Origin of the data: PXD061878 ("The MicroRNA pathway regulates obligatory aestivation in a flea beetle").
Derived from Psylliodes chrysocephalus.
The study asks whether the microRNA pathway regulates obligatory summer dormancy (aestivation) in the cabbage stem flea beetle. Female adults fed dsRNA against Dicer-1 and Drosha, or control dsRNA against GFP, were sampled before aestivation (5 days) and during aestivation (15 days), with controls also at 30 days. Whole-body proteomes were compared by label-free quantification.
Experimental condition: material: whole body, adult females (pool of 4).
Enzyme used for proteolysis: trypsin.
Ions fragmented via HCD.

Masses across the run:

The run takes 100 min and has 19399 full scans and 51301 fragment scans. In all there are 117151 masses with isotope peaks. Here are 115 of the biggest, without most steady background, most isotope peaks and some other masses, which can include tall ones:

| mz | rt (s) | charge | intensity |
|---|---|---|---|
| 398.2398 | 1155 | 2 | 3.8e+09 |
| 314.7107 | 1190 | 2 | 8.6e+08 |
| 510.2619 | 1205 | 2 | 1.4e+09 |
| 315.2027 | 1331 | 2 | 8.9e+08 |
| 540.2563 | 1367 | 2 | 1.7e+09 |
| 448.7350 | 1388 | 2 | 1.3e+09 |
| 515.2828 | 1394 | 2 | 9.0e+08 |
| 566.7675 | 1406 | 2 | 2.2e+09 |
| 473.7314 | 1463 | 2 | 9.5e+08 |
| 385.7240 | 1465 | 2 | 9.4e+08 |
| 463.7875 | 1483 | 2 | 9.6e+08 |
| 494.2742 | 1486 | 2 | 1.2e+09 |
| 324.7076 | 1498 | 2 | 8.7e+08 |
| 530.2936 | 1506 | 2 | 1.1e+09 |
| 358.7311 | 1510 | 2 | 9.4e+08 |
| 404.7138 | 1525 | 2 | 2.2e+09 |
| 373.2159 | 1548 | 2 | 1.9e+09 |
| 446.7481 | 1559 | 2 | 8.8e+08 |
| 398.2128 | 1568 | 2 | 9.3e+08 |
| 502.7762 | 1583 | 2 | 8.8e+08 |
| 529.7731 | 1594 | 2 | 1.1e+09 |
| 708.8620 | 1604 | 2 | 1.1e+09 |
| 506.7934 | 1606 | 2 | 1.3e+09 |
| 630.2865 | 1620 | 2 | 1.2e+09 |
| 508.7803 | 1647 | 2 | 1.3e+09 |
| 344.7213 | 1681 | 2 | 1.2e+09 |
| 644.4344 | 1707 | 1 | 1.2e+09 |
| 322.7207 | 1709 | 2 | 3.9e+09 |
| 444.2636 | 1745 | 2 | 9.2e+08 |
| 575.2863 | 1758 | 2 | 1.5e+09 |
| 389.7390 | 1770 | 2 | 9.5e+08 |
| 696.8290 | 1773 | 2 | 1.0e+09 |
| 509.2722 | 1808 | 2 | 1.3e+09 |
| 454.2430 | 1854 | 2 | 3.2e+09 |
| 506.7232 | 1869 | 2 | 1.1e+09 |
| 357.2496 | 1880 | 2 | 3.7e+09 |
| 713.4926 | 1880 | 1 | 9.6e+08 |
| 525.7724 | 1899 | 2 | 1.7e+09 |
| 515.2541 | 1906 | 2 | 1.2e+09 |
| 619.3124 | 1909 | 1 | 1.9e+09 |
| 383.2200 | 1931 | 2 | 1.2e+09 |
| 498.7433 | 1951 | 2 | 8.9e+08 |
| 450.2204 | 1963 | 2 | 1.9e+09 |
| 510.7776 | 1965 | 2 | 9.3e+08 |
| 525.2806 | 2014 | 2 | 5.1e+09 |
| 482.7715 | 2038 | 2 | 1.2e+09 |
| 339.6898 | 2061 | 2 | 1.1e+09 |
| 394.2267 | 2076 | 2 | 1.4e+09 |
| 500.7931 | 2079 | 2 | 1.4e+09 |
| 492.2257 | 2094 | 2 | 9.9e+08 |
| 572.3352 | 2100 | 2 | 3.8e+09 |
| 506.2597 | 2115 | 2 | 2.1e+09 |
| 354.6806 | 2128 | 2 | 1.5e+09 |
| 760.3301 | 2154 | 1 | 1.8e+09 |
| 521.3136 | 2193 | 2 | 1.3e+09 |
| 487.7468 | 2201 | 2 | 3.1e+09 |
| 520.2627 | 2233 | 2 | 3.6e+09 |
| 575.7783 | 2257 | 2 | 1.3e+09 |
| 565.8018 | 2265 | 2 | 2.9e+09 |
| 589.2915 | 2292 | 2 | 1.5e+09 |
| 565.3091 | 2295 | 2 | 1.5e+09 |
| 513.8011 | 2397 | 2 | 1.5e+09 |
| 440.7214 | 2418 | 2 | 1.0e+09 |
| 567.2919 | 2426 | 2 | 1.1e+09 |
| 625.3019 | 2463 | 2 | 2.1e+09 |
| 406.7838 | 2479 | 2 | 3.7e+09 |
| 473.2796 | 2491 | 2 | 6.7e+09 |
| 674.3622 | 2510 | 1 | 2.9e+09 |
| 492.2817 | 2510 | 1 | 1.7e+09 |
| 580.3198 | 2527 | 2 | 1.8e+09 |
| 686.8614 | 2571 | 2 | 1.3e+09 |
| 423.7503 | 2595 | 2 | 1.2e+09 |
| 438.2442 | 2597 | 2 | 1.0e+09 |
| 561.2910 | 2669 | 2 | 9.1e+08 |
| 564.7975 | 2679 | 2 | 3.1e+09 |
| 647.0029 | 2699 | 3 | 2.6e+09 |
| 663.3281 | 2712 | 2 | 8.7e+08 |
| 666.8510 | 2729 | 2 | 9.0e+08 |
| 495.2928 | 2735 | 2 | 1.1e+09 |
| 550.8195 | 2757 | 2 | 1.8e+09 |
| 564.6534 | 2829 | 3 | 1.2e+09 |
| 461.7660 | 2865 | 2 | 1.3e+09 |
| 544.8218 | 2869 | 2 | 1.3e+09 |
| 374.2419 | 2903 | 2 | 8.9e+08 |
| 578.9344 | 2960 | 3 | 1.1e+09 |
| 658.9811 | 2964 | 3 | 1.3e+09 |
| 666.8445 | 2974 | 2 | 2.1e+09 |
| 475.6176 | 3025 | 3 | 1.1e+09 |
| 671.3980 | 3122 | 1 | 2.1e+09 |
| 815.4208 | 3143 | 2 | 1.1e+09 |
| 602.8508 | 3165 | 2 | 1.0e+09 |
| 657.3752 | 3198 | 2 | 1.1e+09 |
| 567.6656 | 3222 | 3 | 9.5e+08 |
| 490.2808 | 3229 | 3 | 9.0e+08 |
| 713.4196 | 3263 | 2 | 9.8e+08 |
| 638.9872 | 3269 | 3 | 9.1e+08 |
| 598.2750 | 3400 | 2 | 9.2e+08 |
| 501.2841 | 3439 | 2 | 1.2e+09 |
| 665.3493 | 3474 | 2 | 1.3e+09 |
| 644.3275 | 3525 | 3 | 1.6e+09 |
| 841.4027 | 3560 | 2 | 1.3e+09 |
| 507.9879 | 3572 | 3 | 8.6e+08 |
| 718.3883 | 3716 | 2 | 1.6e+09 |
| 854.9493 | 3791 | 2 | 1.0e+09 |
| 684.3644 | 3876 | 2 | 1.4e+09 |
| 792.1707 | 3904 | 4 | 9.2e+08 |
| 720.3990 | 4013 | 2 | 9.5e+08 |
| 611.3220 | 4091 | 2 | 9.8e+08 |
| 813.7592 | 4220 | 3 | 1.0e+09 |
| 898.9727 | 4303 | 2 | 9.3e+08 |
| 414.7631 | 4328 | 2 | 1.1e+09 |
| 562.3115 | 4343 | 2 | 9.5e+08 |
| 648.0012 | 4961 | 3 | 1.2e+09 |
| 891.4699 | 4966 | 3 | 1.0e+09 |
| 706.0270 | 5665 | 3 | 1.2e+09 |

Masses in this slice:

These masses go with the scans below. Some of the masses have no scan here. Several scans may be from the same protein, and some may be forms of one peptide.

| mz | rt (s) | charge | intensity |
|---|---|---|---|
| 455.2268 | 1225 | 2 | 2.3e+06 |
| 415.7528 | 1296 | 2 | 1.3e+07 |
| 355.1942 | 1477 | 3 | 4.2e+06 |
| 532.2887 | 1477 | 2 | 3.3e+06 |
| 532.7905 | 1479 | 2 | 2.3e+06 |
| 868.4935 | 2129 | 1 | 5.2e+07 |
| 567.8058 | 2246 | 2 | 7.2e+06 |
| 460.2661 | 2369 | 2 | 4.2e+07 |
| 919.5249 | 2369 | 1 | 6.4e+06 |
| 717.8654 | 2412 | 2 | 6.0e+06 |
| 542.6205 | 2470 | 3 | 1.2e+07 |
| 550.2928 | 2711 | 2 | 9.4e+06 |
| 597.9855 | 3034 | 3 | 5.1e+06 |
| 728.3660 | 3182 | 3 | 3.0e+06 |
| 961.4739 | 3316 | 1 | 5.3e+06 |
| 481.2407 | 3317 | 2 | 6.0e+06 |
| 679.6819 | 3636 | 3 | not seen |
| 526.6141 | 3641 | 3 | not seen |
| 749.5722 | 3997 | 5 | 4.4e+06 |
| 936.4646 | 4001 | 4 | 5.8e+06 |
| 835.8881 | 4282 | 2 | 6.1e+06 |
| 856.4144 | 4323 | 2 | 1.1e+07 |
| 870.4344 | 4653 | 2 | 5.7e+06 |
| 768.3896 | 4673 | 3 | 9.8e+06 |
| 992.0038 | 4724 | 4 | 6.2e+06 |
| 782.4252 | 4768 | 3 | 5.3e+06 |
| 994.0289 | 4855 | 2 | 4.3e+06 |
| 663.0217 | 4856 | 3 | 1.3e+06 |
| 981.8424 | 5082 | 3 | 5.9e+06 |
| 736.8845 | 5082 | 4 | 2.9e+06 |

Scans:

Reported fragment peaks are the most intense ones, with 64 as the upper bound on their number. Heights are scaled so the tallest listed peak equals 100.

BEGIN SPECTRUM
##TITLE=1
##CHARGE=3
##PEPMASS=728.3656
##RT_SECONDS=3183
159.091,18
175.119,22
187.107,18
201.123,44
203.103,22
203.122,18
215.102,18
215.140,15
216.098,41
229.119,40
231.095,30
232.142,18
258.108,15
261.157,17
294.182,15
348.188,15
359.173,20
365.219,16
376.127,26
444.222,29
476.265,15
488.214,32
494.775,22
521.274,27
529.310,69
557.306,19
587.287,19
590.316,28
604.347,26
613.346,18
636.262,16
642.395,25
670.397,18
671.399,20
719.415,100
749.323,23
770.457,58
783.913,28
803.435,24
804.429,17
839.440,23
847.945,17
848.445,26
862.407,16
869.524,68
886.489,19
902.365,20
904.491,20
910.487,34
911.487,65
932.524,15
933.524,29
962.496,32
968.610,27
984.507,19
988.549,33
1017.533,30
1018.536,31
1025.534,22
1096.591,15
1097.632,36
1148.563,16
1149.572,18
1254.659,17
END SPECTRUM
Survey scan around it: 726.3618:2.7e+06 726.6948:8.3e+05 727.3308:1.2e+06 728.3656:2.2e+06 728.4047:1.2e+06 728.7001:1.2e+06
Assigned peaks: 261.16 = y2 +NK, 348.19 = y3 +S, 962.50 = y8, 783.91 = y13^2+, 847.95 = y14^2+ +Q, 904.49 = y15^2+ +I, 984.51 = y16^2+ +C[Carbamidomethyl], 216.10 = b2 +TN, 376.13 = b3 +C[Carbamidomethyl], 839.44 = y14-NH3^2+, 848.45 = y14^2+ isotope
Sequences that fit:
1. TNC[Carbamidomethyl]IQSFIEKPQEFISNK | 0.90
Source protein: mannose-1-phosphate guanylyltransferase (PSYICH_LOCUS4686, A0A9P0CJG0)
Another precursor seems to contribute: MVQEVVQLPGISR (2+, m/z 728.40): 175.12 = y1, 359.17 = b3, 488.21 = b4, 529.31 = y5, 587.29 = b5, 642.40 = y6, 770.46 = y7, 869.52 = y8, 1097.63 = y10

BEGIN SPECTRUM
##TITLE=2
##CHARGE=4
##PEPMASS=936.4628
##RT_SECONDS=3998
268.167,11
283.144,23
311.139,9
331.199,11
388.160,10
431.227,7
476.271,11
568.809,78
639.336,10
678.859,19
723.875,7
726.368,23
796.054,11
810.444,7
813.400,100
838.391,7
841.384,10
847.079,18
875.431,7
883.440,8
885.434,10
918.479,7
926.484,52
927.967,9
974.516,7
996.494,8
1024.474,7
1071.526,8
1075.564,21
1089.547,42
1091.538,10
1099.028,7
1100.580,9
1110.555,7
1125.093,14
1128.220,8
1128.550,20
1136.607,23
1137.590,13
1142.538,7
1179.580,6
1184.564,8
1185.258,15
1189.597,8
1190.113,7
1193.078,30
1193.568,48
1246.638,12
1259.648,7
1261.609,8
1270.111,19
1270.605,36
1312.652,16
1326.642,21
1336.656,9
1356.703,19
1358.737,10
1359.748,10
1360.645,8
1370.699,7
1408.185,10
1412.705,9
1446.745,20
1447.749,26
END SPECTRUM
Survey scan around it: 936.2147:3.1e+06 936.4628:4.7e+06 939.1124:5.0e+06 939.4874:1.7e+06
Assigned peaks: 476.27 = y4, 639.34 = y5 +Y, 726.37 = y6 +S, 813.40 = y7 +S, 926.48 = y8 +I, 1089.55 = y9 +Y, 1259.65 = y11 +GL, 1356.70 = y12 +P, 678.86 = y12^2+, 875.43 = y15^2+ +TYE, 1128.22 = y29^3+, 1071.53 = b10, 1128.55 = b11 +G, 927.97 = b17^2+, 996.49 = b18^2+ +H, 1193.08 = b21^2+ +TYE, 1270.11 = b23^2+ +PG, 847.08 = b23^3+, 1326.64 = b24^2+ +L, 1408.19 = b25^2+ +Y, 1190.11 = y20-H2O^2+, 1184.56 = b21-NH3^2+, 1261.61 = b23-NH3^2+, 268.17 = int(PGL), 431.23 = int(PGLY), 1270.61 = b23^2+ isotope
Sequences that fit:
1. TSGLNFNSHIGESLFHLHTYEPGLYISSYSLEK isolated at M+2 | 0.90
Source protein: Presequence protease, mitochondrial (PSYICH_LOCUS6277, A0A9P0CNM9)

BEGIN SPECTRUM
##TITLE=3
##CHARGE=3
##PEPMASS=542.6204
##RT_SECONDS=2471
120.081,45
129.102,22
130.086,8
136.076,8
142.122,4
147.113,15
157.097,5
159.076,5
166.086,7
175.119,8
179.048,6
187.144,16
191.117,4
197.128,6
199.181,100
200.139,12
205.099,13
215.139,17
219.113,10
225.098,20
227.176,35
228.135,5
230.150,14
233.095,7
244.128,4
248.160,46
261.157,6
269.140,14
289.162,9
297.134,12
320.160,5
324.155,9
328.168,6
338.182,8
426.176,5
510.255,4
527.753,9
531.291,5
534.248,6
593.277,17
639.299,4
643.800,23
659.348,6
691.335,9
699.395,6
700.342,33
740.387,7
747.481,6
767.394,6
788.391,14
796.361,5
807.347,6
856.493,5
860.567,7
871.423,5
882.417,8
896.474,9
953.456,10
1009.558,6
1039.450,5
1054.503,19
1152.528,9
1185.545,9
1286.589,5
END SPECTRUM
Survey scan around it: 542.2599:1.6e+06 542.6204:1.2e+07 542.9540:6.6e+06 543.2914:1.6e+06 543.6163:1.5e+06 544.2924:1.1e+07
Assigned peaks: 147.11 = y1 +K, 248.16 = y2 +T, 510.26 = y4 +FD, 639.30 = y5 +E, 767.39 = y6 +K, 882.42 = y7 +D, 953.46 = y8 +A, 1054.50 = y9 +T, 527.75 = y9^2+, 1185.55 = y10 +M, 593.28 = y10^2+, 1286.59 = y11 +T, 643.80 = y11^2+, 700.34 = y12^2+ +L, 227.18 = b2 +LI, 129.10 = y1-H2O, 130.09 = y1-NH3, 230.15 = y2-H2O, 691.34 = y12-H2O^2+, 199.18 = a2, 187.14 = int(LT-CO), 197.13 = int(LT-H2O), 205.10 = int(TM-CO), 215.14 = int(LT), 233.10 = int(TM), 244.13 = int(DK), 120.08 = F immonium
Sequences that fit:
1. LILTMTADKEFDTK | 0.99
Source protein: Presequence protease, mitochondrial (PSYICH_LOCUS6277, A0A9P0CNM9)

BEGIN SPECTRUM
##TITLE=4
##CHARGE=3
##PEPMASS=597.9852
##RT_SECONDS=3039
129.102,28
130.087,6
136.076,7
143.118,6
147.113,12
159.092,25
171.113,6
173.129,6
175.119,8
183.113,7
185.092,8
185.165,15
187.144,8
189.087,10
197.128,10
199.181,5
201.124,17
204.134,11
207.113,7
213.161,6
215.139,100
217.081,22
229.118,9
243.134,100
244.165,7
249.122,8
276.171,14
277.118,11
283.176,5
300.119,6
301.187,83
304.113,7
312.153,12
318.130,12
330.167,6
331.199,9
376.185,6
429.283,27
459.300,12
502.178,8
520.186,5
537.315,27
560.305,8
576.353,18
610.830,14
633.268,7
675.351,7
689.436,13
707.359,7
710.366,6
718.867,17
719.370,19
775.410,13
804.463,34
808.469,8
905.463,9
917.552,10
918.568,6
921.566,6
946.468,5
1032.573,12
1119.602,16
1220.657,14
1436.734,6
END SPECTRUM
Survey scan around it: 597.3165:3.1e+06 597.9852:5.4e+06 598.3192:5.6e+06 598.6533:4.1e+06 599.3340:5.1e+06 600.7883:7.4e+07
Assigned peaks: 147.11 = y1 +K, 204.13 = y2 +G, 301.19 = y3 +P, 429.28 = y4 +K, 576.35 = y5 +F, 689.44 = y6 +L, 804.46 = y7 +D, 917.55 = y8 +I, 1032.57 = y9 +D, 1119.60 = y10 +S, 560.31 = y10^2+, 1220.66 = y11 +T, 610.83 = y11^2+, 675.35 = y12^2+ +E, 1436.73 = y13 +S, 718.87 = y13^2+, 775.41 = y14^2+ +I, 243.13 = b2 +IE, 129.10 = y1-H2O, 130.09 = y1-NH3, 283.18 = y3-H2O, 215.14 = a2, 173.13 = int(IS-CO), 183.11 = int(IS-H2O), 189.09 = int(TS), 201.12 = int(IS), 217.08 = int(SE), 229.12 = int(DI), 276.17 = int(FK), 300.12 = int(SET-H2O), 304.11 = int(TSD), 312.15 = int(EIS-H2O), 318.13 = int(SET), 330.17 = int(EIS), 376.19 = int(DLF), 719.37 = y13^2+ isotope
Sequences that fit:
1. IEISETSDIDLFKPGK | 0.99
Source protein: Presequence protease, mitochondrial (PSYICH_LOCUS6277, A0A9P0CNM9)

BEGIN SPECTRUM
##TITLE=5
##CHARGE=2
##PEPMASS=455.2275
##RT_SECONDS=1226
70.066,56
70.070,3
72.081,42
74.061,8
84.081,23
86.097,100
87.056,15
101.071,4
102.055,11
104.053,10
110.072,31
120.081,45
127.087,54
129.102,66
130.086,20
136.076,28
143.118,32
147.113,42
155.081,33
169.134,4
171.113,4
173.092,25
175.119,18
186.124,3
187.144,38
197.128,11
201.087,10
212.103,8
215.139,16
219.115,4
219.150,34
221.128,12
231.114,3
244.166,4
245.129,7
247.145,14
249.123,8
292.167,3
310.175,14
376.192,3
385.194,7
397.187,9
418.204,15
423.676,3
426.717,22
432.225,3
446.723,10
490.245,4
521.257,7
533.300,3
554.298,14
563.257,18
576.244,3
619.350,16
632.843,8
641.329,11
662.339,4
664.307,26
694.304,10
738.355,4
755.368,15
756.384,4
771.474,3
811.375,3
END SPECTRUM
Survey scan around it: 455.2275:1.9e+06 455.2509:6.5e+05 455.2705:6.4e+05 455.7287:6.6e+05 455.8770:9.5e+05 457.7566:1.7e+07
Assigned peaks: 147.11 = y1 +K, 310.18 = y2 +Y, 554.30 = y4 +PF, 641.33 = y5 +S, 755.37 = y6 +N, 426.72 = y7^2+ +P, 155.08 = b2 +GP, 129.10 = y1-H2O, 130.09 = y1-NH3, 292.17 = y2-H2O, 738.36 = y6-NH3, 418.20 = y7-NH3^2+, 127.09 = a2, 70.07 = P immonium, 84.08 = K-NH3 immonium, 87.06 = N immonium, 120.08 = F immonium, 136.08 = Y immonium
Sequences that fit:
1. GPNSPFYK | 0.99
Source protein: Presequence protease, mitochondrial (PSYICH_LOCUS6277, A0A9P0CNM9)

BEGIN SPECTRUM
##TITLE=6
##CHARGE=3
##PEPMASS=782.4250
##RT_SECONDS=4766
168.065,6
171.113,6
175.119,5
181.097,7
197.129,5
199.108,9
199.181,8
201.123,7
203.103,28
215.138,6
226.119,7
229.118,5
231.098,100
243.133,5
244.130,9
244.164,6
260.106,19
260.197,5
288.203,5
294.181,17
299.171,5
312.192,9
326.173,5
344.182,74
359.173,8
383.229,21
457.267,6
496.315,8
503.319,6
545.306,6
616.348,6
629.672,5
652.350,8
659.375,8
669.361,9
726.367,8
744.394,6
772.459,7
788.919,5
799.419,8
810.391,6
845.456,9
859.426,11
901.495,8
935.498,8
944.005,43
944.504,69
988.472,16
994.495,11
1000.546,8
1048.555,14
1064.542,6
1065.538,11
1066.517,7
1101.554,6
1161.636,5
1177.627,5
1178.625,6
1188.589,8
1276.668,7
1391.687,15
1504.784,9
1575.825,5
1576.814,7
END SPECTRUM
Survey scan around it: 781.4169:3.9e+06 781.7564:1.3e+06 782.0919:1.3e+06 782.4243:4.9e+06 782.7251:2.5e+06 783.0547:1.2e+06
Assigned peaks: 503.32 = y4, 1048.56 = y9, 1161.64 = y10 +I, 1276.67 = y11 +D, 1391.69 = y12 +D, 1504.78 = y13 +I, 1575.83 = y14 +A, 944.01 = y17^2+ +PTL, 1000.55 = y18^2+ +L, 231.10 = b2 +TE, 344.18 = b3 +L, 457.27 = b4 +L, 944.50 = y8-NH3, 935.50 = y17-NH3^2+, 326.17 = b3-H2O, 203.10 = a2, 171.11 = int(PT-CO), 181.10 = int(PT-H2O), 197.13 = int(TL-H2O), 199.11 = int(PT), 201.12 = int(IS), 215.14 = int(TL), 229.12 = int(ID), 243.13 = int(EL), 294.18 = int(LPT-H2O), 312.19 = int(LPT), 383.23 = int(PTLA), 496.32 = int(PTLAI)
Sequences that fit:
1. TELLPTLAIDDISSELEKVEK isolated at M+2 | 0.99
Source protein: Presequence protease, mitochondrial (PSYICH_LOCUS6277, A0A9P0CNM9)

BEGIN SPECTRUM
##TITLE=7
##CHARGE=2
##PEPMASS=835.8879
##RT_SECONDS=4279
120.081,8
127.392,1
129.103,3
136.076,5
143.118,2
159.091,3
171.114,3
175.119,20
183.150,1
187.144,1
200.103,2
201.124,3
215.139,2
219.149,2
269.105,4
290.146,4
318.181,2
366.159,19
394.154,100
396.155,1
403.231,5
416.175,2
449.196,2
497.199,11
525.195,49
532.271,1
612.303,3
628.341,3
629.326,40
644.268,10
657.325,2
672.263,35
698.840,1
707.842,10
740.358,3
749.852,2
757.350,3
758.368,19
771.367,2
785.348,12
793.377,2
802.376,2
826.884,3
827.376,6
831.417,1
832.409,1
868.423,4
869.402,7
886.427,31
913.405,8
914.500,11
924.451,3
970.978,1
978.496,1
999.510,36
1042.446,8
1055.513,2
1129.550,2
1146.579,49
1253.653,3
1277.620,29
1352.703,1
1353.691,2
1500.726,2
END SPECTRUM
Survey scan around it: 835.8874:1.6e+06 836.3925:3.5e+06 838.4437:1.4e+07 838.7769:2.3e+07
Assigned peaks: 175.12 = y1 +R, 290.15 = y2 +D, 403.23 = y3 +I, 532.27 = y4 +E, 629.33 = y5 +P, 758.37 = y6 +E, 886.43 = y7 +Q, 999.51 = y8 +L, 1146.58 = y9 +F, 1277.62 = y10 +M, 707.84 = y11^2+ +H, 394.15 = b3 +C[Pyro-carbamidomethyl]LH, 525.20 = b4 +M, 672.26 = b5 +F, 785.35 = b6 +L, 913.41 = b7 +Q, 1042.45 = b8 +E, 612.30 = y5-NH3, 740.36 = y6-H2O, 868.42 = y7-H2O, 869.40 = y7-NH3, 1129.55 = y9-NH3, 698.84 = y11-H2O^2+, 366.16 = a3, 497.20 = a4, 644.27 = a5, 757.35 = a6, 826.88 = precursor-H2O^2+, 827.38 = precursor-NH3^2+, 269.11 = int(HM), 416.18 = int(HMF), 120.08 = F immonium
Sequences that fit:
1. C[Pyro-carbamidomethyl]LHMFLQEPEIDR | 0.75
Source protein: Sorting nexin-3 (PSYICH_LOCUS14486, A0A9P0D3R8), if the peptide is right

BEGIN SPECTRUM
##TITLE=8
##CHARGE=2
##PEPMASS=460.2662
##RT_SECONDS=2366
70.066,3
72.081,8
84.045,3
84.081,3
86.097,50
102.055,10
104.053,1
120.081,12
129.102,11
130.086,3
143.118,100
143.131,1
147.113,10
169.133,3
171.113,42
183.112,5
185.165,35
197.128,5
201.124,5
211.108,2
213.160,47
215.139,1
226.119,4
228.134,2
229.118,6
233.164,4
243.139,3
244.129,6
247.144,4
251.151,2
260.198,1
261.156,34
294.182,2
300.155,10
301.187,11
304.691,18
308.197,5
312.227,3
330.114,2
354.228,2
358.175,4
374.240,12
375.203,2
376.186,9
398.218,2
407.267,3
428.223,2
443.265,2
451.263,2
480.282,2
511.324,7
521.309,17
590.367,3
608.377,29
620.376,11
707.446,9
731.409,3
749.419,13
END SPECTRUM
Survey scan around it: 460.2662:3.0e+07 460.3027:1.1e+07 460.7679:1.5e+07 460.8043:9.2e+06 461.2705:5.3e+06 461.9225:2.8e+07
Assigned peaks: 147.11 = y1 +K, 261.16 = y2 +N, 374.24 = y3 +I, 521.31 = y4 +F, 620.38 = y5 +V, 749.42 = y6 +E, 171.11 = b2 +GL, 300.16 = b3 +E, 129.10 = y1-H2O, 130.09 = y1-NH3, 244.13 = y2-NH3, 731.41 = y6-H2O, 143.12 = a2, 451.26 = precursor-H2O^2+, 201.12 = int(EV-CO), 211.11 = int(EV-H2O), 228.13 = int(IN), 229.12 = int(EV), 247.14 = int(VF), 358.18 = int(EVF-H2O), 375.20 = int(FIN), 376.19 = int(EVF), 72.08 = V immonium, 84.05 = E-H2O immonium, 84.08 = K-NH3 immonium, 86.10 = L/I immonium, 102.06 = E immonium, 120.08 = F immonium
Sequences that fit:
1. GLEVFINK | 0.99
Source protein: Sorting nexin-3 (PSYICH_LOCUS14486, A0A9P0D3R8)
Another precursor seems to contribute: IVVPPLPGK (2+, m/z 460.30): 213.16 = b2, 301.19 = y3, 312.23 = b3, 511.32 = y5, 608.38 = y6, 707.45 = y7

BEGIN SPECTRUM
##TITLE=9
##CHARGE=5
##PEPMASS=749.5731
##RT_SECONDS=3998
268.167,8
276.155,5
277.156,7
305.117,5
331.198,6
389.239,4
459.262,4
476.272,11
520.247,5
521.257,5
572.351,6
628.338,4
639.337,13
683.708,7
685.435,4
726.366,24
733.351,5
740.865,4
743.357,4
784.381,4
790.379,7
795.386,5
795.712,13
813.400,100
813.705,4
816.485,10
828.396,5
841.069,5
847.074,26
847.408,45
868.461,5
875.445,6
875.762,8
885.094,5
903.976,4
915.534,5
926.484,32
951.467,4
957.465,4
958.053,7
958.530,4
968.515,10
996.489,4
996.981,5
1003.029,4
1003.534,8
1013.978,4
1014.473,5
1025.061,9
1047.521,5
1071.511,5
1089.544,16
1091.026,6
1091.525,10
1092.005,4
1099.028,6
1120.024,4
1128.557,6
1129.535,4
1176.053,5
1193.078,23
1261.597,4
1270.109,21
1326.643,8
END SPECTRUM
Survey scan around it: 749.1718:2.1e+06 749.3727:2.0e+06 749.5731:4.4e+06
Assigned peaks: 276.16 = y2 +EK, 389.24 = y3 +L, 476.27 = y4 +S, 639.34 = y5 +Y, 726.37 = y6 +S, 813.40 = y7 +S, 926.48 = y8 +I, 1089.54 = y9 +Y, 875.45 = y15^2+, 1071.51 = b10, 1128.56 = b11 +G, 996.49 = b18^2+, 1193.08 = b21^2+ +TYE, 795.71 = b21^3+, 1270.11 = b23^2+ +PG, 847.07 = b23^3+, 1326.64 = b24^2+ +L, 795.39 = y7-H2O, 1120.02 = b20-NH3^2+, 1261.60 = b23-NH3^2+, 268.17 = int(PGL), 277.16 = int(LY), 847.41 = b23^3+ isotope
Sequences that fit:
1. TSGLNFNSHIGESLFHLHTYEPGLYISSYSLEK isolated at M+3 | 0.90
Source protein: Presequence protease, mitochondrial (PSYICH_LOCUS6277, A0A9P0CNM9)

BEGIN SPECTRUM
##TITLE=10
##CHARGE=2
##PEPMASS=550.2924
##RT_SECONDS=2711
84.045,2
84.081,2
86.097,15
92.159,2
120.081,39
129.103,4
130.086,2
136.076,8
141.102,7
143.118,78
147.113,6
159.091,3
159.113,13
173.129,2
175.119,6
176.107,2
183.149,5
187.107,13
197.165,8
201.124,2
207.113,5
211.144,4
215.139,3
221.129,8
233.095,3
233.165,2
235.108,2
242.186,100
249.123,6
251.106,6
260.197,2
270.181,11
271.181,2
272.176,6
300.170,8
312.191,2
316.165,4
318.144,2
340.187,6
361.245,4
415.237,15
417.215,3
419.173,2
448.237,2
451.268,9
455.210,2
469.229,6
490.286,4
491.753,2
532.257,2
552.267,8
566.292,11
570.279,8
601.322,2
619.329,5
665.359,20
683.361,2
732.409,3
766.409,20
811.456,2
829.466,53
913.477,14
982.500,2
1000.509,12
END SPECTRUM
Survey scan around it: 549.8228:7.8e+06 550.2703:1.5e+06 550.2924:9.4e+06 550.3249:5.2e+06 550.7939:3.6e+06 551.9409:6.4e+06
Assigned peaks: 175.12 = y1 +R, 451.27 = y3 +YI, 566.29 = y4 +D, 665.36 = y5 +V, 766.41 = y6 +T, 913.48 = y7 +F, 1000.51 = y8 +S, 187.11 = b2 +VS, 448.24 = y7-H2O^2+, 982.50 = y8-H2O, 491.75 = y8-H2O^2+, 316.17 = b3-H2O, 417.22 = b4-H2O, 159.11 = a2, 86.10 = L/I immonium, 120.08 = F immonium, 136.08 = Y immonium
Sequences that fit:
1. VSFTVDYIR | 0.99
Source protein: Uncharacterized protein (PSYICH_LOCUS2697, A0A9P0CNP4)

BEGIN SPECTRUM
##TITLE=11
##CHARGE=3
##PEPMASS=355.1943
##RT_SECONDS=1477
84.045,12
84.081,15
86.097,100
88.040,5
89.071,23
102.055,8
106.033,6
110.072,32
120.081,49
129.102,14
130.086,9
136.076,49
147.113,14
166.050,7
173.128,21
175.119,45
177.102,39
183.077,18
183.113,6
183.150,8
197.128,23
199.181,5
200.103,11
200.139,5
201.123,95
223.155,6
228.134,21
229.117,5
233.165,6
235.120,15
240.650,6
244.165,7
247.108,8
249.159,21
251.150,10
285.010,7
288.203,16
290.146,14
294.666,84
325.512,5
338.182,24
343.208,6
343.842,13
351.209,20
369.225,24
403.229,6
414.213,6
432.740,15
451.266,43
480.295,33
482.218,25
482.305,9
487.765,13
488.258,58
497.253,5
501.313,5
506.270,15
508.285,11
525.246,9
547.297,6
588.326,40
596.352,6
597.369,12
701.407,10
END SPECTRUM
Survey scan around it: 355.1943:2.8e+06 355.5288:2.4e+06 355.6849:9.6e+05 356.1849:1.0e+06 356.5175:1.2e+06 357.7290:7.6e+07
Assigned peaks: 175.12 = y1 +R, 338.18 = y2 +Y, 451.27 = y3 +L, 588.33 = y4 +H, 294.67 = y4^2+, 701.41 = y5 +L, 351.21 = y5^2+, 432.74 = y6^2+ +Y, 200.10 = b2 +AQ, 488.26 = y7-NH3^2+, 183.08 = b2-NH3, 223.16 = int(LH-CO), 251.15 = int(LH), 414.21 = int(YLH), 84.05 = Q-NH3 immonium, 86.10 = L/I immonium, 110.07 = H immonium, 136.08 = Y immonium
Sequences that fit:
1. AQYLHLYR | 0.99
Source protein: Presequence protease, mitochondrial (PSYICH_LOCUS6277, A0A9P0CNM9)

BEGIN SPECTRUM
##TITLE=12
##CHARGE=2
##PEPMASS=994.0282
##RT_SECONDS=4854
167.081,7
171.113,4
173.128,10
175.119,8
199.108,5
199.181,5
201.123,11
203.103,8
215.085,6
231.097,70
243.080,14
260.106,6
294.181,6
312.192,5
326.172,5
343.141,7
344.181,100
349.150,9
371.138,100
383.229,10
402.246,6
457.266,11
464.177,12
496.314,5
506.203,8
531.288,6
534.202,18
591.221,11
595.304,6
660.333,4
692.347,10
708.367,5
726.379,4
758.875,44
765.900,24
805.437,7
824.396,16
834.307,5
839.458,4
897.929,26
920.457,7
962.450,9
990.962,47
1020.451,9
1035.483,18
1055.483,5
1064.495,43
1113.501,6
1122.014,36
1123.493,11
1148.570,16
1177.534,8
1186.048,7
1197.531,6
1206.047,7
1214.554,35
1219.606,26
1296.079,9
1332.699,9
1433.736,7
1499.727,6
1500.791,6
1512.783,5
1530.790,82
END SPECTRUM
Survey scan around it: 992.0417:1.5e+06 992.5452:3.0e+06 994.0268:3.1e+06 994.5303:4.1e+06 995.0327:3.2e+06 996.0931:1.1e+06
Assigned peaks: 692.35 = y6, 805.44 = y7 +I, 920.46 = y8 +D, 1035.48 = y9 +D, 1148.57 = y10 +I, 1219.61 = y11 +A, 1332.70 = y12 +L, 1433.74 = y13 +T, 1530.79 = y14 +P, 765.90 = y14^2+, 231.10 = b2 +TE, 344.18 = b3 +L, 457.27 = b4 +L, 708.37 = y13-H2O^2+, 1512.78 = y14-H2O, 326.17 = b3-H2O, 203.10 = a2, 294.18 = int(LPT-H2O), 312.19 = int(LPT), 383.23 = int(PTLA), 496.31 = int(PTLAI)
Sequences that fit:
1. TELLPTLAIDDISSELEK | 0.99
Source protein: Presequence protease, mitochondrial (PSYICH_LOCUS6277, A0A9P0CNM9)

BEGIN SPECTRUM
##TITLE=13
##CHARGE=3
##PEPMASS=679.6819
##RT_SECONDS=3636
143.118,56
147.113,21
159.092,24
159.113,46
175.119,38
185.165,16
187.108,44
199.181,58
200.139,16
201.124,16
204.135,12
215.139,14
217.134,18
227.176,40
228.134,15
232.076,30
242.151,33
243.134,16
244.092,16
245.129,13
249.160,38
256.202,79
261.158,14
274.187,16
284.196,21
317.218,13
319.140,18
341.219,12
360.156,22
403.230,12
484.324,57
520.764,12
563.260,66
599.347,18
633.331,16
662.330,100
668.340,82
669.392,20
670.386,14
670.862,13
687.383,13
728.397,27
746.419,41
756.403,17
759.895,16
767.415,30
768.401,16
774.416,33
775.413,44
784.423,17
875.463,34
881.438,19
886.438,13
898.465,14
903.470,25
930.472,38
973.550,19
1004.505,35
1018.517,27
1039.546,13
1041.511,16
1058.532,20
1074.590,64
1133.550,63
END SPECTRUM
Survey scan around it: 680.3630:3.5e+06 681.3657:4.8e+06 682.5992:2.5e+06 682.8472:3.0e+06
Assigned peaks: 175.12 = y1 +R, 274.19 = y2 +V, 403.23 = y3 +E, 563.26 = y4 +C[Carbamidomethyl], 662.33 = y5 +V, 775.41 = y6 +L, 903.47 = y7 +Q, 687.38 = b6, 774.42 = b7 +S, 886.44 = y7-NH3, 756.40 = b7-H2O, 746.42 = a7, 1018.52 = precursor^2+, 341.22 = int(QLV), 360.16 = int(PFD)
Sequences that fit:
1. KFPNSISPFDQLVC[Carbamidomethyl]EVR isolated at M+1 | 0.99
Source protein: Uncharacterized protein (PSYICH_LOCUS2697, A0A9P0CNP4)

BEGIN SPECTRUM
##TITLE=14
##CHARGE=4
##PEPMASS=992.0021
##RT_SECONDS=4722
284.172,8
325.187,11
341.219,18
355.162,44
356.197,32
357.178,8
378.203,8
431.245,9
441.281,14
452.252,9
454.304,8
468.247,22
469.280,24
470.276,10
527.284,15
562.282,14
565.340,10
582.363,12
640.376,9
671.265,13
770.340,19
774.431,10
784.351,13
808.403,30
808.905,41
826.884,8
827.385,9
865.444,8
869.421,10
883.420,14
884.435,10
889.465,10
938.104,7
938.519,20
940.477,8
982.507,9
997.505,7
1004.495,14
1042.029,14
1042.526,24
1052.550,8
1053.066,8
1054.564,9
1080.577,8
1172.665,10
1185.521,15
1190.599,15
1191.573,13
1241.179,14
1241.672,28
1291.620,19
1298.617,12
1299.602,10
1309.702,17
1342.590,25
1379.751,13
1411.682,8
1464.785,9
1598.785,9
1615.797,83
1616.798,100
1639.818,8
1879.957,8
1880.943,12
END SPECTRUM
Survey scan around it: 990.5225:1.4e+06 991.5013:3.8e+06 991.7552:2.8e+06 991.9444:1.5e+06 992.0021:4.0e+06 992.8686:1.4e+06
Assigned peaks: 284.17 = y2 +HK, 431.25 = y3 +F, 562.28 = y4 +M, 774.43 = y6 +LV, 889.47 = y7 +D, 1004.50 = y8 +D, 1291.62 = y10 +TW, 1615.80 = y13 +PNL, 808.40 = y13^2+, 1042.03 = y17^2+, 356.20 = b3 +LQN, 469.28 = b4 +L, 582.36 = b5 +I, 1464.79 = b13, 1879.96 = b18, 940.48 = b18^2+, 1598.79 = y13-NH3, 1191.57 = y21-NH3^2+, 452.25 = b4-NH3, 565.34 = b5-NH3, 441.28 = a4, 325.19 = int(IPN), 341.22 = int(NLI), 355.16 = int(PQE), 454.30 = int(NLIL), 468.25 = int(PQEI), 808.91 = y13^2+ isotope, 1042.53 = y17^2+ isotope, 1616.80 = y13 isotope
Sequences that fit:
1. LQNLILPDHTYGVVSGGDPQEIPNLTWDDLVMFHK isolated at M+3 | 0.85
Source protein: Presequence protease, mitochondrial (PSYICH_LOCUS6277, A0A9P0CNM9)

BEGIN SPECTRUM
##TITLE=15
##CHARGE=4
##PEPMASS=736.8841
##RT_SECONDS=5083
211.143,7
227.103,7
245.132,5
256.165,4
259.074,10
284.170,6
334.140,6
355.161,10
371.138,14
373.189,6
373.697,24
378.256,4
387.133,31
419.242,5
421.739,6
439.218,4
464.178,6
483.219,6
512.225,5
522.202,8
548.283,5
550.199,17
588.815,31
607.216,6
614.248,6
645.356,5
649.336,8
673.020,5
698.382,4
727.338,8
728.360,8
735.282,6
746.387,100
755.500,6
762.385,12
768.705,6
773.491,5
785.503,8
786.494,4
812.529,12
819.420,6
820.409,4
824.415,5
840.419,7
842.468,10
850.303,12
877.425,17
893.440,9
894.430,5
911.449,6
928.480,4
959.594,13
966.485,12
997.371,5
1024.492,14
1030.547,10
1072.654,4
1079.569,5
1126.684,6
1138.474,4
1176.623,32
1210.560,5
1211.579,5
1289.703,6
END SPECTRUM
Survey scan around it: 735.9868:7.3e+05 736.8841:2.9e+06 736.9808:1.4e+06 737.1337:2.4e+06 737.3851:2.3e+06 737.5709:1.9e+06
Assigned peaks: 284.17 = y2 +HK, 819.42 = y6, 966.49 = y7 +F, 1079.57 = y8 +L, 1176.62 = y9 +P, 588.82 = y9^2+, 1289.70 = y10 +L, 645.36 = y10^2+, 728.36 = b7, 928.48 = b9 +LS, 824.42 = b8-NH3, 911.45 = b9-NH3
Sequences that fit:
1. GILNTNDLSPEQQMLLPLFC[Carbamidomethyl]YVIHK isolated at M+1 | 0.85
Source protein: Presequence protease, mitochondrial (PSYICH_LOCUS6277, A0A9P0CNM9)

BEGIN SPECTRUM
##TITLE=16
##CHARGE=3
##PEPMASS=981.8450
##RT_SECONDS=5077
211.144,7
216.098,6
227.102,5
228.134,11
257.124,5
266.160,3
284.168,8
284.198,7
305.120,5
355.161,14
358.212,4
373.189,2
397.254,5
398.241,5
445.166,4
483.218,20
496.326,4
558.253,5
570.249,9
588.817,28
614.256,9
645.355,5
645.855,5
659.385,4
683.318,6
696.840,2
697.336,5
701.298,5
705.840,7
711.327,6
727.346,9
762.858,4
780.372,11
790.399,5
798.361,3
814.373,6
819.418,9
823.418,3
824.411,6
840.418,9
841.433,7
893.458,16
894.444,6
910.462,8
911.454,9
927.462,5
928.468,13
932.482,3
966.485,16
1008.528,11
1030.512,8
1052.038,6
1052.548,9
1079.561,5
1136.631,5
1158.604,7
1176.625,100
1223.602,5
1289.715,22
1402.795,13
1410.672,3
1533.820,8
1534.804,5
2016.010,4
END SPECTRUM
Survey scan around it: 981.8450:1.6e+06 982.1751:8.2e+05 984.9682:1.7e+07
Assigned peaks: 284.17 = y2 +HK, 397.25 = y3 +I, 496.33 = y4 +V, 659.39 = y5 +Y, 819.42 = y6 +C[Carbamidomethyl], 966.49 = y7 +F, 1079.56 = y8 +L, 1176.63 = y9 +P, 588.82 = y9^2+, 1289.72 = y10 +L, 645.36 = y10^2+, 1402.80 = y11 +L, 1533.82 = y12 +M, 2016.01 = y16, 1008.53 = y16^2+, 1052.04 = y17^2+ +S, 284.20 = b3 +GIL, 398.24 = b4 +N, 841.43 = b8, 928.47 = b9 +S, 1410.67 = b13, 266.16 = y2-H2O, 711.33 = b7-NH3, 823.42 = b8-H2O, 824.41 = b8-NH3, 910.46 = b9-H2O, 911.45 = b9-NH3, 211.14 = int(LP), 216.10 = int(NT), 227.10 = int(PE), 228.13 = int(LN), 257.12 = int(QQ), 355.16 = int(PEQ), 358.21 = int(MLL), 373.19 = int(QML), 445.17 = int(NTND), 483.22 = int(PEQQ), 614.26 = int(PEQQM), 727.35 = int(PEQQML), 780.37 = int(PLFC[Carbamidomethyl]YV), 645.86 = y10^2+ isotope, 1052.55 = y17^2+ isotope
Sequences that fit:
1. GILNTNDLSPEQQMLLPLFC[Carbamidomethyl]YVIHK | 0.99
Source protein: Presequence protease, mitochondrial (PSYICH_LOCUS6277, A0A9P0CNM9)

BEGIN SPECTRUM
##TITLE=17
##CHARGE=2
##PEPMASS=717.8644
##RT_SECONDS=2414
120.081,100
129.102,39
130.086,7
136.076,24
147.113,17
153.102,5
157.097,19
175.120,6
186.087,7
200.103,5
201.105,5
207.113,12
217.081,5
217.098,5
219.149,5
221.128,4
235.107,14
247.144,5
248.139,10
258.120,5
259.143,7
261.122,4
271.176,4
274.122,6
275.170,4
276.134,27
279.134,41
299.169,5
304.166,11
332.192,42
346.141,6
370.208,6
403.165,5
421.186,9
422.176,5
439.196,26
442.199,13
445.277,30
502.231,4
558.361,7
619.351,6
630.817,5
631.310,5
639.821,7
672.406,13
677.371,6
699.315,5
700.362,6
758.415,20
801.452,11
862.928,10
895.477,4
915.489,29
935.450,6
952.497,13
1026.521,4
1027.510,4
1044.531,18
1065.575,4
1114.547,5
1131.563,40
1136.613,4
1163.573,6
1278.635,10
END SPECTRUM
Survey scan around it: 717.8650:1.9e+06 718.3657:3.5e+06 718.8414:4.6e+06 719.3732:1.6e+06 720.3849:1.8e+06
Assigned peaks: 147.11 = y1 +K, 275.17 = y2 +Q, 332.19 = y3 +G, 445.28 = y4 +L, 558.36 = y5 +I, 672.41 = y6 +N, 801.45 = y7 +E, 915.49 = y8 +N, 1044.53 = y9 +E, 1131.56 = y10 +S, 1278.64 = y11 +F, 639.82 = y11^2+, 157.10 = b2 +GV, 304.17 = b3 +F, 130.09 = y1-NH3, 1026.52 = y9-H2O, 1027.51 = y9-NH3, 1114.55 = y10-NH3, 630.82 = y11-H2O^2+, 631.31 = y11-NH3^2+, 502.23 = b5-H2O, 129.10 = a2, 186.09 = int(GQ), 207.11 = int(FS-CO), 217.08 = int(SE), 217.10 = int(FS-H2O), 219.15 = int(VF-CO), 235.11 = int(FS), 247.14 = int(VF), 299.17 = int(LGQ), 120.08 = F immonium
Sequences that fit:
1. GVFSENENILGQK | 0.99
Source protein: Presequence protease, mitochondrial (PSYICH_LOCUS6277, A0A9P0CNM9)

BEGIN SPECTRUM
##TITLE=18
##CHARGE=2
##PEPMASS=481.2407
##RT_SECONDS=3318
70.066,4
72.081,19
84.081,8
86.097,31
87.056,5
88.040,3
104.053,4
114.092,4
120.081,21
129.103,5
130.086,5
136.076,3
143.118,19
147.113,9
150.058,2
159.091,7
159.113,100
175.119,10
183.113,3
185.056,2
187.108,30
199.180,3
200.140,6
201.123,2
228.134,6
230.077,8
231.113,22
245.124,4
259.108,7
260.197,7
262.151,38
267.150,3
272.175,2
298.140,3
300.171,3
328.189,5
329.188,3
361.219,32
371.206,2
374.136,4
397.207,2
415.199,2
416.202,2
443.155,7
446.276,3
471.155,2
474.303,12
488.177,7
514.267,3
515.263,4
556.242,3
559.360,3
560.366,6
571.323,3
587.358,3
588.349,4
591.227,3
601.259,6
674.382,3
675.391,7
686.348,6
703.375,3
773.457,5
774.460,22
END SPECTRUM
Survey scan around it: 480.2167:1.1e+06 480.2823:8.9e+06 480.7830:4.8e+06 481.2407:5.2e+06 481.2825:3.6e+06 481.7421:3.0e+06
Assigned peaks: 175.12 = y1 +R, 262.15 = y2 +S, 361.22 = y3 +V, 474.30 = y4 +L, 588.35 = y5 +N, 703.38 = y6 +D, 259.11 = b2 +[Gln->pyro-Glu]-QF, 374.14 = b3 +D, 488.18 = b4 +N, 601.26 = b5 +L, 245.12 = y2-NH3, 571.32 = y5-NH3, 686.35 = y6-NH3, 471.16 = b4-NH3, 231.11 = a2, 72.08 = V immonium, 86.10 = L/I immonium, 87.06 = N immonium, 88.04 = D immonium, 120.08 = F immonium
Sequences that fit:
1. [Gln->pyro-Glu]-QFDNLVSR | 0.99
Source protein: Presequence protease, mitochondrial (PSYICH_LOCUS6277, A0A9P0CNM9)
Another precursor seems to contribute: SVVDLWIK (2+, m/z 480.28): 147.11 = y1, 187.11 = b2, 260.20 = y2, 446.28 = y3, 559.36 = y4, 674.38 = y5, 773.46 = y6

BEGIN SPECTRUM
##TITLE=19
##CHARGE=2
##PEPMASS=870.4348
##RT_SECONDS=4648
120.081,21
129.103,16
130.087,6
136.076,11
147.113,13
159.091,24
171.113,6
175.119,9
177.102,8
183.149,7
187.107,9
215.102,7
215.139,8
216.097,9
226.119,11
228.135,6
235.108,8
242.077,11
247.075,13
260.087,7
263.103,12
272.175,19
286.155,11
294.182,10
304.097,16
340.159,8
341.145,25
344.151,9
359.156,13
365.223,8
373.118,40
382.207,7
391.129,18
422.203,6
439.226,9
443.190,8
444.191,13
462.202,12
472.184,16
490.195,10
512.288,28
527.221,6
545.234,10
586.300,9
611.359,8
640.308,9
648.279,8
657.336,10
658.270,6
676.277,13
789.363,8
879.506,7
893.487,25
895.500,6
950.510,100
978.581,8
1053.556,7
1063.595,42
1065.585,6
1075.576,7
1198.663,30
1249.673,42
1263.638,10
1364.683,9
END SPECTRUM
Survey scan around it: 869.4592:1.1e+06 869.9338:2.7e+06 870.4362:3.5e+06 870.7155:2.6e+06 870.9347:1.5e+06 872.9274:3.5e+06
Assigned peaks: 147.11 = y1 +K, 294.18 = y2 +F, 365.22 = y3 +A, 512.29 = y4 +F, 611.36 = y5 +V, 893.49 = y8 +PNA, 950.51 = y9 +G, 1063.60 = y10 +I, 1249.67 = y11 +W, 247.08 = b2 +MD, 304.10 = b3 +G, 391.13 = b4 +S, 490.20 = b5 +V, 676.28 = b6 +W, 789.36 = b7 +I, 129.10 = y1-H2O, 130.09 = y1-NH3, 373.12 = b4-H2O, 472.18 = b5-H2O, 658.27 = b6-H2O, 462.20 = a5, 648.28 = a6, 171.11 = int(IG), 187.11 = int(SV), 242.08 = int(DGS-H2O), 260.09 = int(DGS), 286.16 = int(VW), 359.16 = int(DGSV), 382.21 = int(IGPN), 120.08 = F immonium, 159.09 = W immonium
Sequences that fit:
1. MDGSVWIGPNAVFAFK isolated at M+1 | 0.90
Source protein: L-2-hydroxyglutarate dehydrogenase, mitochondrial (PSYICH_LOCUS177, A0A9P0C852)

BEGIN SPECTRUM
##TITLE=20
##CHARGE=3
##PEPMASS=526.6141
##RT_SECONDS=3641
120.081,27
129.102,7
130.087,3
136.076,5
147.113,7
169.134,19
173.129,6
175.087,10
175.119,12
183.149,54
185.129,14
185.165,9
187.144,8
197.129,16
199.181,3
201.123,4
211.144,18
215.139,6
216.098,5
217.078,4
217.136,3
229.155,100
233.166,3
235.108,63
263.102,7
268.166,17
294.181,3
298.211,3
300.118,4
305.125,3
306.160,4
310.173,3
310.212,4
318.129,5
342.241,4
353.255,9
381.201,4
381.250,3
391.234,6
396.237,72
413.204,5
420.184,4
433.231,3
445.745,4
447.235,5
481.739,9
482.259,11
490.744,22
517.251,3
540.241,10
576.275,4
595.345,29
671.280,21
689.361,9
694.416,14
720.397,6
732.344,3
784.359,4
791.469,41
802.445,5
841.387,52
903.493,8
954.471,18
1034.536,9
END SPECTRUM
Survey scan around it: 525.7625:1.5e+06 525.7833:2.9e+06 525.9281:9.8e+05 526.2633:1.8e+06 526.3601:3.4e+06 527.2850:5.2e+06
Assigned peaks: 147.11 = y1 +K, 310.17 = y2 +Y, 447.24 = y3 +H, 576.28 = y4 +E, 689.36 = y5 +L, 802.45 = y6 +I, 903.49 = y7 +T, 1034.54 = y8 +M, 201.12 = b2 +LS, 129.10 = y1-H2O, 130.09 = y1-NH3, 413.20 = b4-H2O, 173.13 = a2, 136.08 = Y immonium
Sequences that fit:
1. LSETIMTILEHYK | 0.90
Source protein: Uncharacterized protein (PSYICH_LOCUS2697, A0A9P0CNP4)
Another precursor seems to contribute: DFPVITSFK (2+, m/z 527.28): 263.10 = b2, 294.18 = y2, 482.26 = y4, 595.35 = y5, 694.42 = y6, 791.47 = y7

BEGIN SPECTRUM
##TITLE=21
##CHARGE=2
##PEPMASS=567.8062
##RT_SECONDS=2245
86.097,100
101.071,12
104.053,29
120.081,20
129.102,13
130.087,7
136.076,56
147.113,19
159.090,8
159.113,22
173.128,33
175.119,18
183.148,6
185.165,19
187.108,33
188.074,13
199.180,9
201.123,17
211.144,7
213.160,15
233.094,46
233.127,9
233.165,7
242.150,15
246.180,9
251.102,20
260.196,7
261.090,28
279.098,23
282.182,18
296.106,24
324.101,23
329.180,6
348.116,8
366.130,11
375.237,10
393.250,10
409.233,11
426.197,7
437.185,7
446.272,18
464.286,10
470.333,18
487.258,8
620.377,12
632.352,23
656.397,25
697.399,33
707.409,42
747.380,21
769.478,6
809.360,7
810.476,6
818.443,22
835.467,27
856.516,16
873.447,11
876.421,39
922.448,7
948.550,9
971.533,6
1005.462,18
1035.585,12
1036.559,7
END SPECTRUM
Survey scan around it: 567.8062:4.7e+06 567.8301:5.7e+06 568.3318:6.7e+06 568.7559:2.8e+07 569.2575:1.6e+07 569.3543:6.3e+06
Assigned peaks: 147.11 = y1 +K, 260.20 = y2 +I, 470.33 = y4 +PI, 656.40 = y6 +GE, 769.48 = y7 +L, 856.52 = y8 +S, 971.53 = y9 +D, 279.10 = b2 +YD, 366.13 = b3 +S, 129.10 = y1-H2O, 130.09 = y1-NH3, 261.09 = b2-H2O, 348.12 = b3-H2O, 251.10 = a2, 86.10 = L/I immonium, 136.08 = Y immonium
Sequences that fit:
1. YDSLGEPIIK | 0.99
Source protein: Presequence protease, mitochondrial (PSYICH_LOCUS6277, A0A9P0CNM9)
Another precursor seems to contribute: VSIQSGVAFVK (2+, m/z 567.83): 187.11 = b2, 246.18 = y2, 393.25 = y3, 464.29 = y4, 620.38 = y6, 707.41 = y7, 835.47 = y8, 948.55 = y9, 1035.59 = y10

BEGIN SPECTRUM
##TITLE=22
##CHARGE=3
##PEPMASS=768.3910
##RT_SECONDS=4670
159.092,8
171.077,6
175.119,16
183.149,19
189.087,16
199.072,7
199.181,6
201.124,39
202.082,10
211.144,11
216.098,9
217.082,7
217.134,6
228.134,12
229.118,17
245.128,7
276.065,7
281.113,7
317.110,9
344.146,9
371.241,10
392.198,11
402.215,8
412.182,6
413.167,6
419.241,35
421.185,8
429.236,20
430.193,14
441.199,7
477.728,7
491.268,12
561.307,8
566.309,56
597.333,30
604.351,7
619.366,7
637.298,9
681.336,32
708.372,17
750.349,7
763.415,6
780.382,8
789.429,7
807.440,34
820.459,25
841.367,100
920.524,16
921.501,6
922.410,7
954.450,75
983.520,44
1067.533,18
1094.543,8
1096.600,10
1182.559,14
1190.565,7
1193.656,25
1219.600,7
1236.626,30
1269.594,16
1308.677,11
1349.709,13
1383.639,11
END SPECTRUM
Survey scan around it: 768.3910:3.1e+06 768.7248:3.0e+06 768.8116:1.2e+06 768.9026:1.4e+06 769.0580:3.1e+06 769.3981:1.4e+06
Assigned peaks: 175.12 = y1 +R, 419.24 = y3 +PF, 566.31 = y4 +F, 681.34 = y5 +D, 841.37 = y6 +C[Carbamidomethyl], 421.19 = y6^2+, 954.45 = y7 +I, 477.73 = y7^2+, 1067.53 = y8 +I, 1182.56 = y9 +D, 1269.59 = y10 +S, 1383.64 = y11 +N, 189.09 = b2 +ST, 561.31 = b5 +KPF, 708.37 = b6 +F, 807.44 = b7 +V, 920.52 = b8 +L, 1236.63 = b11 +NSD, 1349.71 = b12 +I, 402.22 = y3-NH3, 412.18 = y6-H2O^2+, 171.08 = b2-H2O, 789.43 = b7-H2O, 1219.60 = b11-NH3, 202.08 = int(NS), 217.13 = int(PF-CO), 228.13 = int(LN), 245.13 = int(PF), 276.07 = int(C[Carbamidomethyl]D), 317.11 = int(NSD), 392.20 = int(PFF), 429.24 = int(SDII), 430.19 = int(LNSD), 491.27 = int(PFFV), 604.35 = int(PFFVL)
Sequences that fit:
1. STKPFFVLNSDIIC[Carbamidomethyl]DFPFR | 0.99
Source protein: mannose-1-phosphate guanylyltransferase (PSYICH_LOCUS4686, A0A9P0CJG0)
Another precursor seems to contribute: DIDPIYGNLEIFK (2+, m/z 768.90): 229.12 = b2, 344.15 = b3, 441.20 = b4, 820.46 = y7, 983.52 = y8, 1096.60 = y9, 1193.66 = y10, 1308.68 = y11

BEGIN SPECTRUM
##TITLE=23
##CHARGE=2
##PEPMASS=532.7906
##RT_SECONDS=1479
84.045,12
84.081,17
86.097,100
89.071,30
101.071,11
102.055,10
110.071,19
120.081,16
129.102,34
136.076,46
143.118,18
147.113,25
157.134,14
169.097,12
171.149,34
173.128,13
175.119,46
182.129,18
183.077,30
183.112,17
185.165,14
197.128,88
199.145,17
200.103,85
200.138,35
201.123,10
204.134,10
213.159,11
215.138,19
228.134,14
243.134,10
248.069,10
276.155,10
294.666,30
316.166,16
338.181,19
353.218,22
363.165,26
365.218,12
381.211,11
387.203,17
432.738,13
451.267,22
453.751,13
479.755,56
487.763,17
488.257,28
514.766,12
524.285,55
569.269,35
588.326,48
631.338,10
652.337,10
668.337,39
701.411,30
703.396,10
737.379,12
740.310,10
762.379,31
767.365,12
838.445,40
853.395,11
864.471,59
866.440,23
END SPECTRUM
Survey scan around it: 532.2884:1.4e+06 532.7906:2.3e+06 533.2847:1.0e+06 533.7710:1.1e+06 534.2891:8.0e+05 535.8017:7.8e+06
Assigned peaks: 175.12 = y1 +R, 338.18 = y2 +Y, 451.27 = y3 +L, 588.33 = y4 +H, 294.67 = y4^2+, 701.41 = y5 +L, 864.47 = y6 +Y, 432.74 = y6^2+, 200.10 = b2 +AQ, 363.17 = b3 +Y, 488.26 = y7-NH3^2+, 183.08 = b2-NH3, 84.05 = Q-NH3 immonium, 86.10 = L/I immonium, 101.07 = Q immonium, 110.07 = H immonium, 136.08 = Y immonium
Sequences that fit:
1. AQYLHLYR isolated at M+1 | 0.99
Source protein: Presequence protease, mitochondrial (PSYICH_LOCUS6277, A0A9P0CNM9)

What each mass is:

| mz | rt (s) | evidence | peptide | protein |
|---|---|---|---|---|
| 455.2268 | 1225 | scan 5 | GPNSPFYK | Presequence protease, mitochondrial (A0A9P0CNM9) |
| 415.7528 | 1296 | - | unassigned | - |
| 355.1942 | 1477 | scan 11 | AQYLHLYR | Presequence protease, mitochondrial (A0A9P0CNM9) |
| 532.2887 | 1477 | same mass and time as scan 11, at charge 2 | AQYLHLYR | Presequence protease, mitochondrial (A0A9P0CNM9) |
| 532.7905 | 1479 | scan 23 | AQYLHLYR isolated at M+1 | Presequence protease, mitochondrial (A0A9P0CNM9) |
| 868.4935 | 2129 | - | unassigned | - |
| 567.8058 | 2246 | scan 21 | YDSLGEPIIK | Presequence protease, mitochondrial (A0A9P0CNM9) |
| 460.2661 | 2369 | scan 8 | GLEVFINK | Sorting nexin-3 (A0A9P0D3R8) |
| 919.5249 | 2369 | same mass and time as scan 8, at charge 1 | GLEVFINK | Sorting nexin-3 (A0A9P0D3R8) |
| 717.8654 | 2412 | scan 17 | GVFSENENILGQK | Presequence protease, mitochondrial (A0A9P0CNM9) |
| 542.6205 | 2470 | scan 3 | LILTMTADKEFDTK | Presequence protease, mitochondrial (A0A9P0CNM9) |
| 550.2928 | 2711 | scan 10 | VSFTVDYIR | Uncharacterized protein (A0A9P0CNP4) |
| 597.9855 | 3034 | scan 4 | IEISETSDIDLFKPGK | Presequence protease, mitochondrial (A0A9P0CNM9) |
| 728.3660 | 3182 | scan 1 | TNC[Carbamidomethyl]IQSFIEKPQEFISNK | mannose-1-phosphate guanylyltransferase (A0A9P0CJG0) |
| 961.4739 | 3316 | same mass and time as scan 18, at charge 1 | [Gln->pyro-Glu]-QFDNLVSR | Presequence protease, mitochondrial (A0A9P0CNM9) |
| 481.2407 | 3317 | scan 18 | [Gln->pyro-Glu]-QFDNLVSR | Presequence protease, mitochondrial (A0A9P0CNM9) |
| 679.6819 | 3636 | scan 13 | KFPNSISPFDQLVC[Carbamidomethyl]EVR isolated at M+1 | Uncharacterized protein (A0A9P0CNP4) |
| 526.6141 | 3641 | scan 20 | LSETIMTILEHYK | Uncharacterized protein (A0A9P0CNP4) |
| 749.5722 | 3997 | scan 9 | TSGLNFNSHIGESLFHLHTYEPGLYISSYSLEK isolated at M+3 | Presequence protease, mitochondrial (A0A9P0CNM9) |
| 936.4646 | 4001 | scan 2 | TSGLNFNSHIGESLFHLHTYEPGLYISSYSLEK isolated at M+2 | Presequence protease, mitochondrial (A0A9P0CNM9) |
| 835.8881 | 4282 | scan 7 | C[Pyro-carbamidomethyl]LHMFLQEPEIDR (uncertain) | Sorting nexin-3 (A0A9P0D3R8), if the peptide is right |
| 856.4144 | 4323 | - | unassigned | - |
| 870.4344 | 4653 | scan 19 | MDGSVWIGPNAVFAFK isolated at M+1 | L-2-hydroxyglutarate dehydrogenase, mitochondrial (A0A9P0C852) |
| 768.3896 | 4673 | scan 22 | STKPFFVLNSDIIC[Carbamidomethyl]DFPFR | mannose-1-phosphate guanylyltransferase (A0A9P0CJG0) |
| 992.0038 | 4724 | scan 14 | LQNLILPDHTYGVVSGGDPQEIPNLTWDDLVMFHK isolated at M+3 | Presequence protease, mitochondrial (A0A9P0CNM9) |
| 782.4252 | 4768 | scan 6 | TELLPTLAIDDISSELEKVEK isolated at M+2 | Presequence protease, mitochondrial (A0A9P0CNM9) |
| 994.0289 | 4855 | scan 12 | TELLPTLAIDDISSELEK | Presequence protease, mitochondrial (A0A9P0CNM9) |
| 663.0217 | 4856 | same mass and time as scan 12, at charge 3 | TELLPTLAIDDISSELEK | Presequence protease, mitochondrial (A0A9P0CNM9) |
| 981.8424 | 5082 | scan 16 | GILNTNDLSPEQQMLLPLFC[Carbamidomethyl]YVIHK | Presequence protease, mitochondrial (A0A9P0CNM9) |
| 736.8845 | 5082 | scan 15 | GILNTNDLSPEQQMLLPLFC[Carbamidomethyl]YVIHK isolated at M+1 | Presequence protease, mitochondrial (A0A9P0CNM9) |

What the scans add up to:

- Scans 1 and 22: 2 peptides of mannose-1-phosphate guanylyltransferase (PSYICH_LOCUS4686, A0A9P0CJG0). These scans cover residues 104-122 and 156-173 of its 363 residues.
- Scans 2, 3, 4, 5, 6, 9, 11, 12, 14, 15, 16, 17, 18, 21 and 23: 12 peptides of Presequence protease, mitochondrial (PSYICH_LOCUS6277, A0A9P0CNM9). These scans cover residues 31-46, 76-83, 210-257, 318-327, 359-366, 503-516, 557-577, 602-626, 636-643 and 645-677 of its 1027 residues.
- Scans 10, 13 and 20: 3 peptides of Uncharacterized protein (PSYICH_LOCUS2697, A0A9P0CNP4). These scans cover residues 52-64, 241-257 and 342-350 of its 352 residues.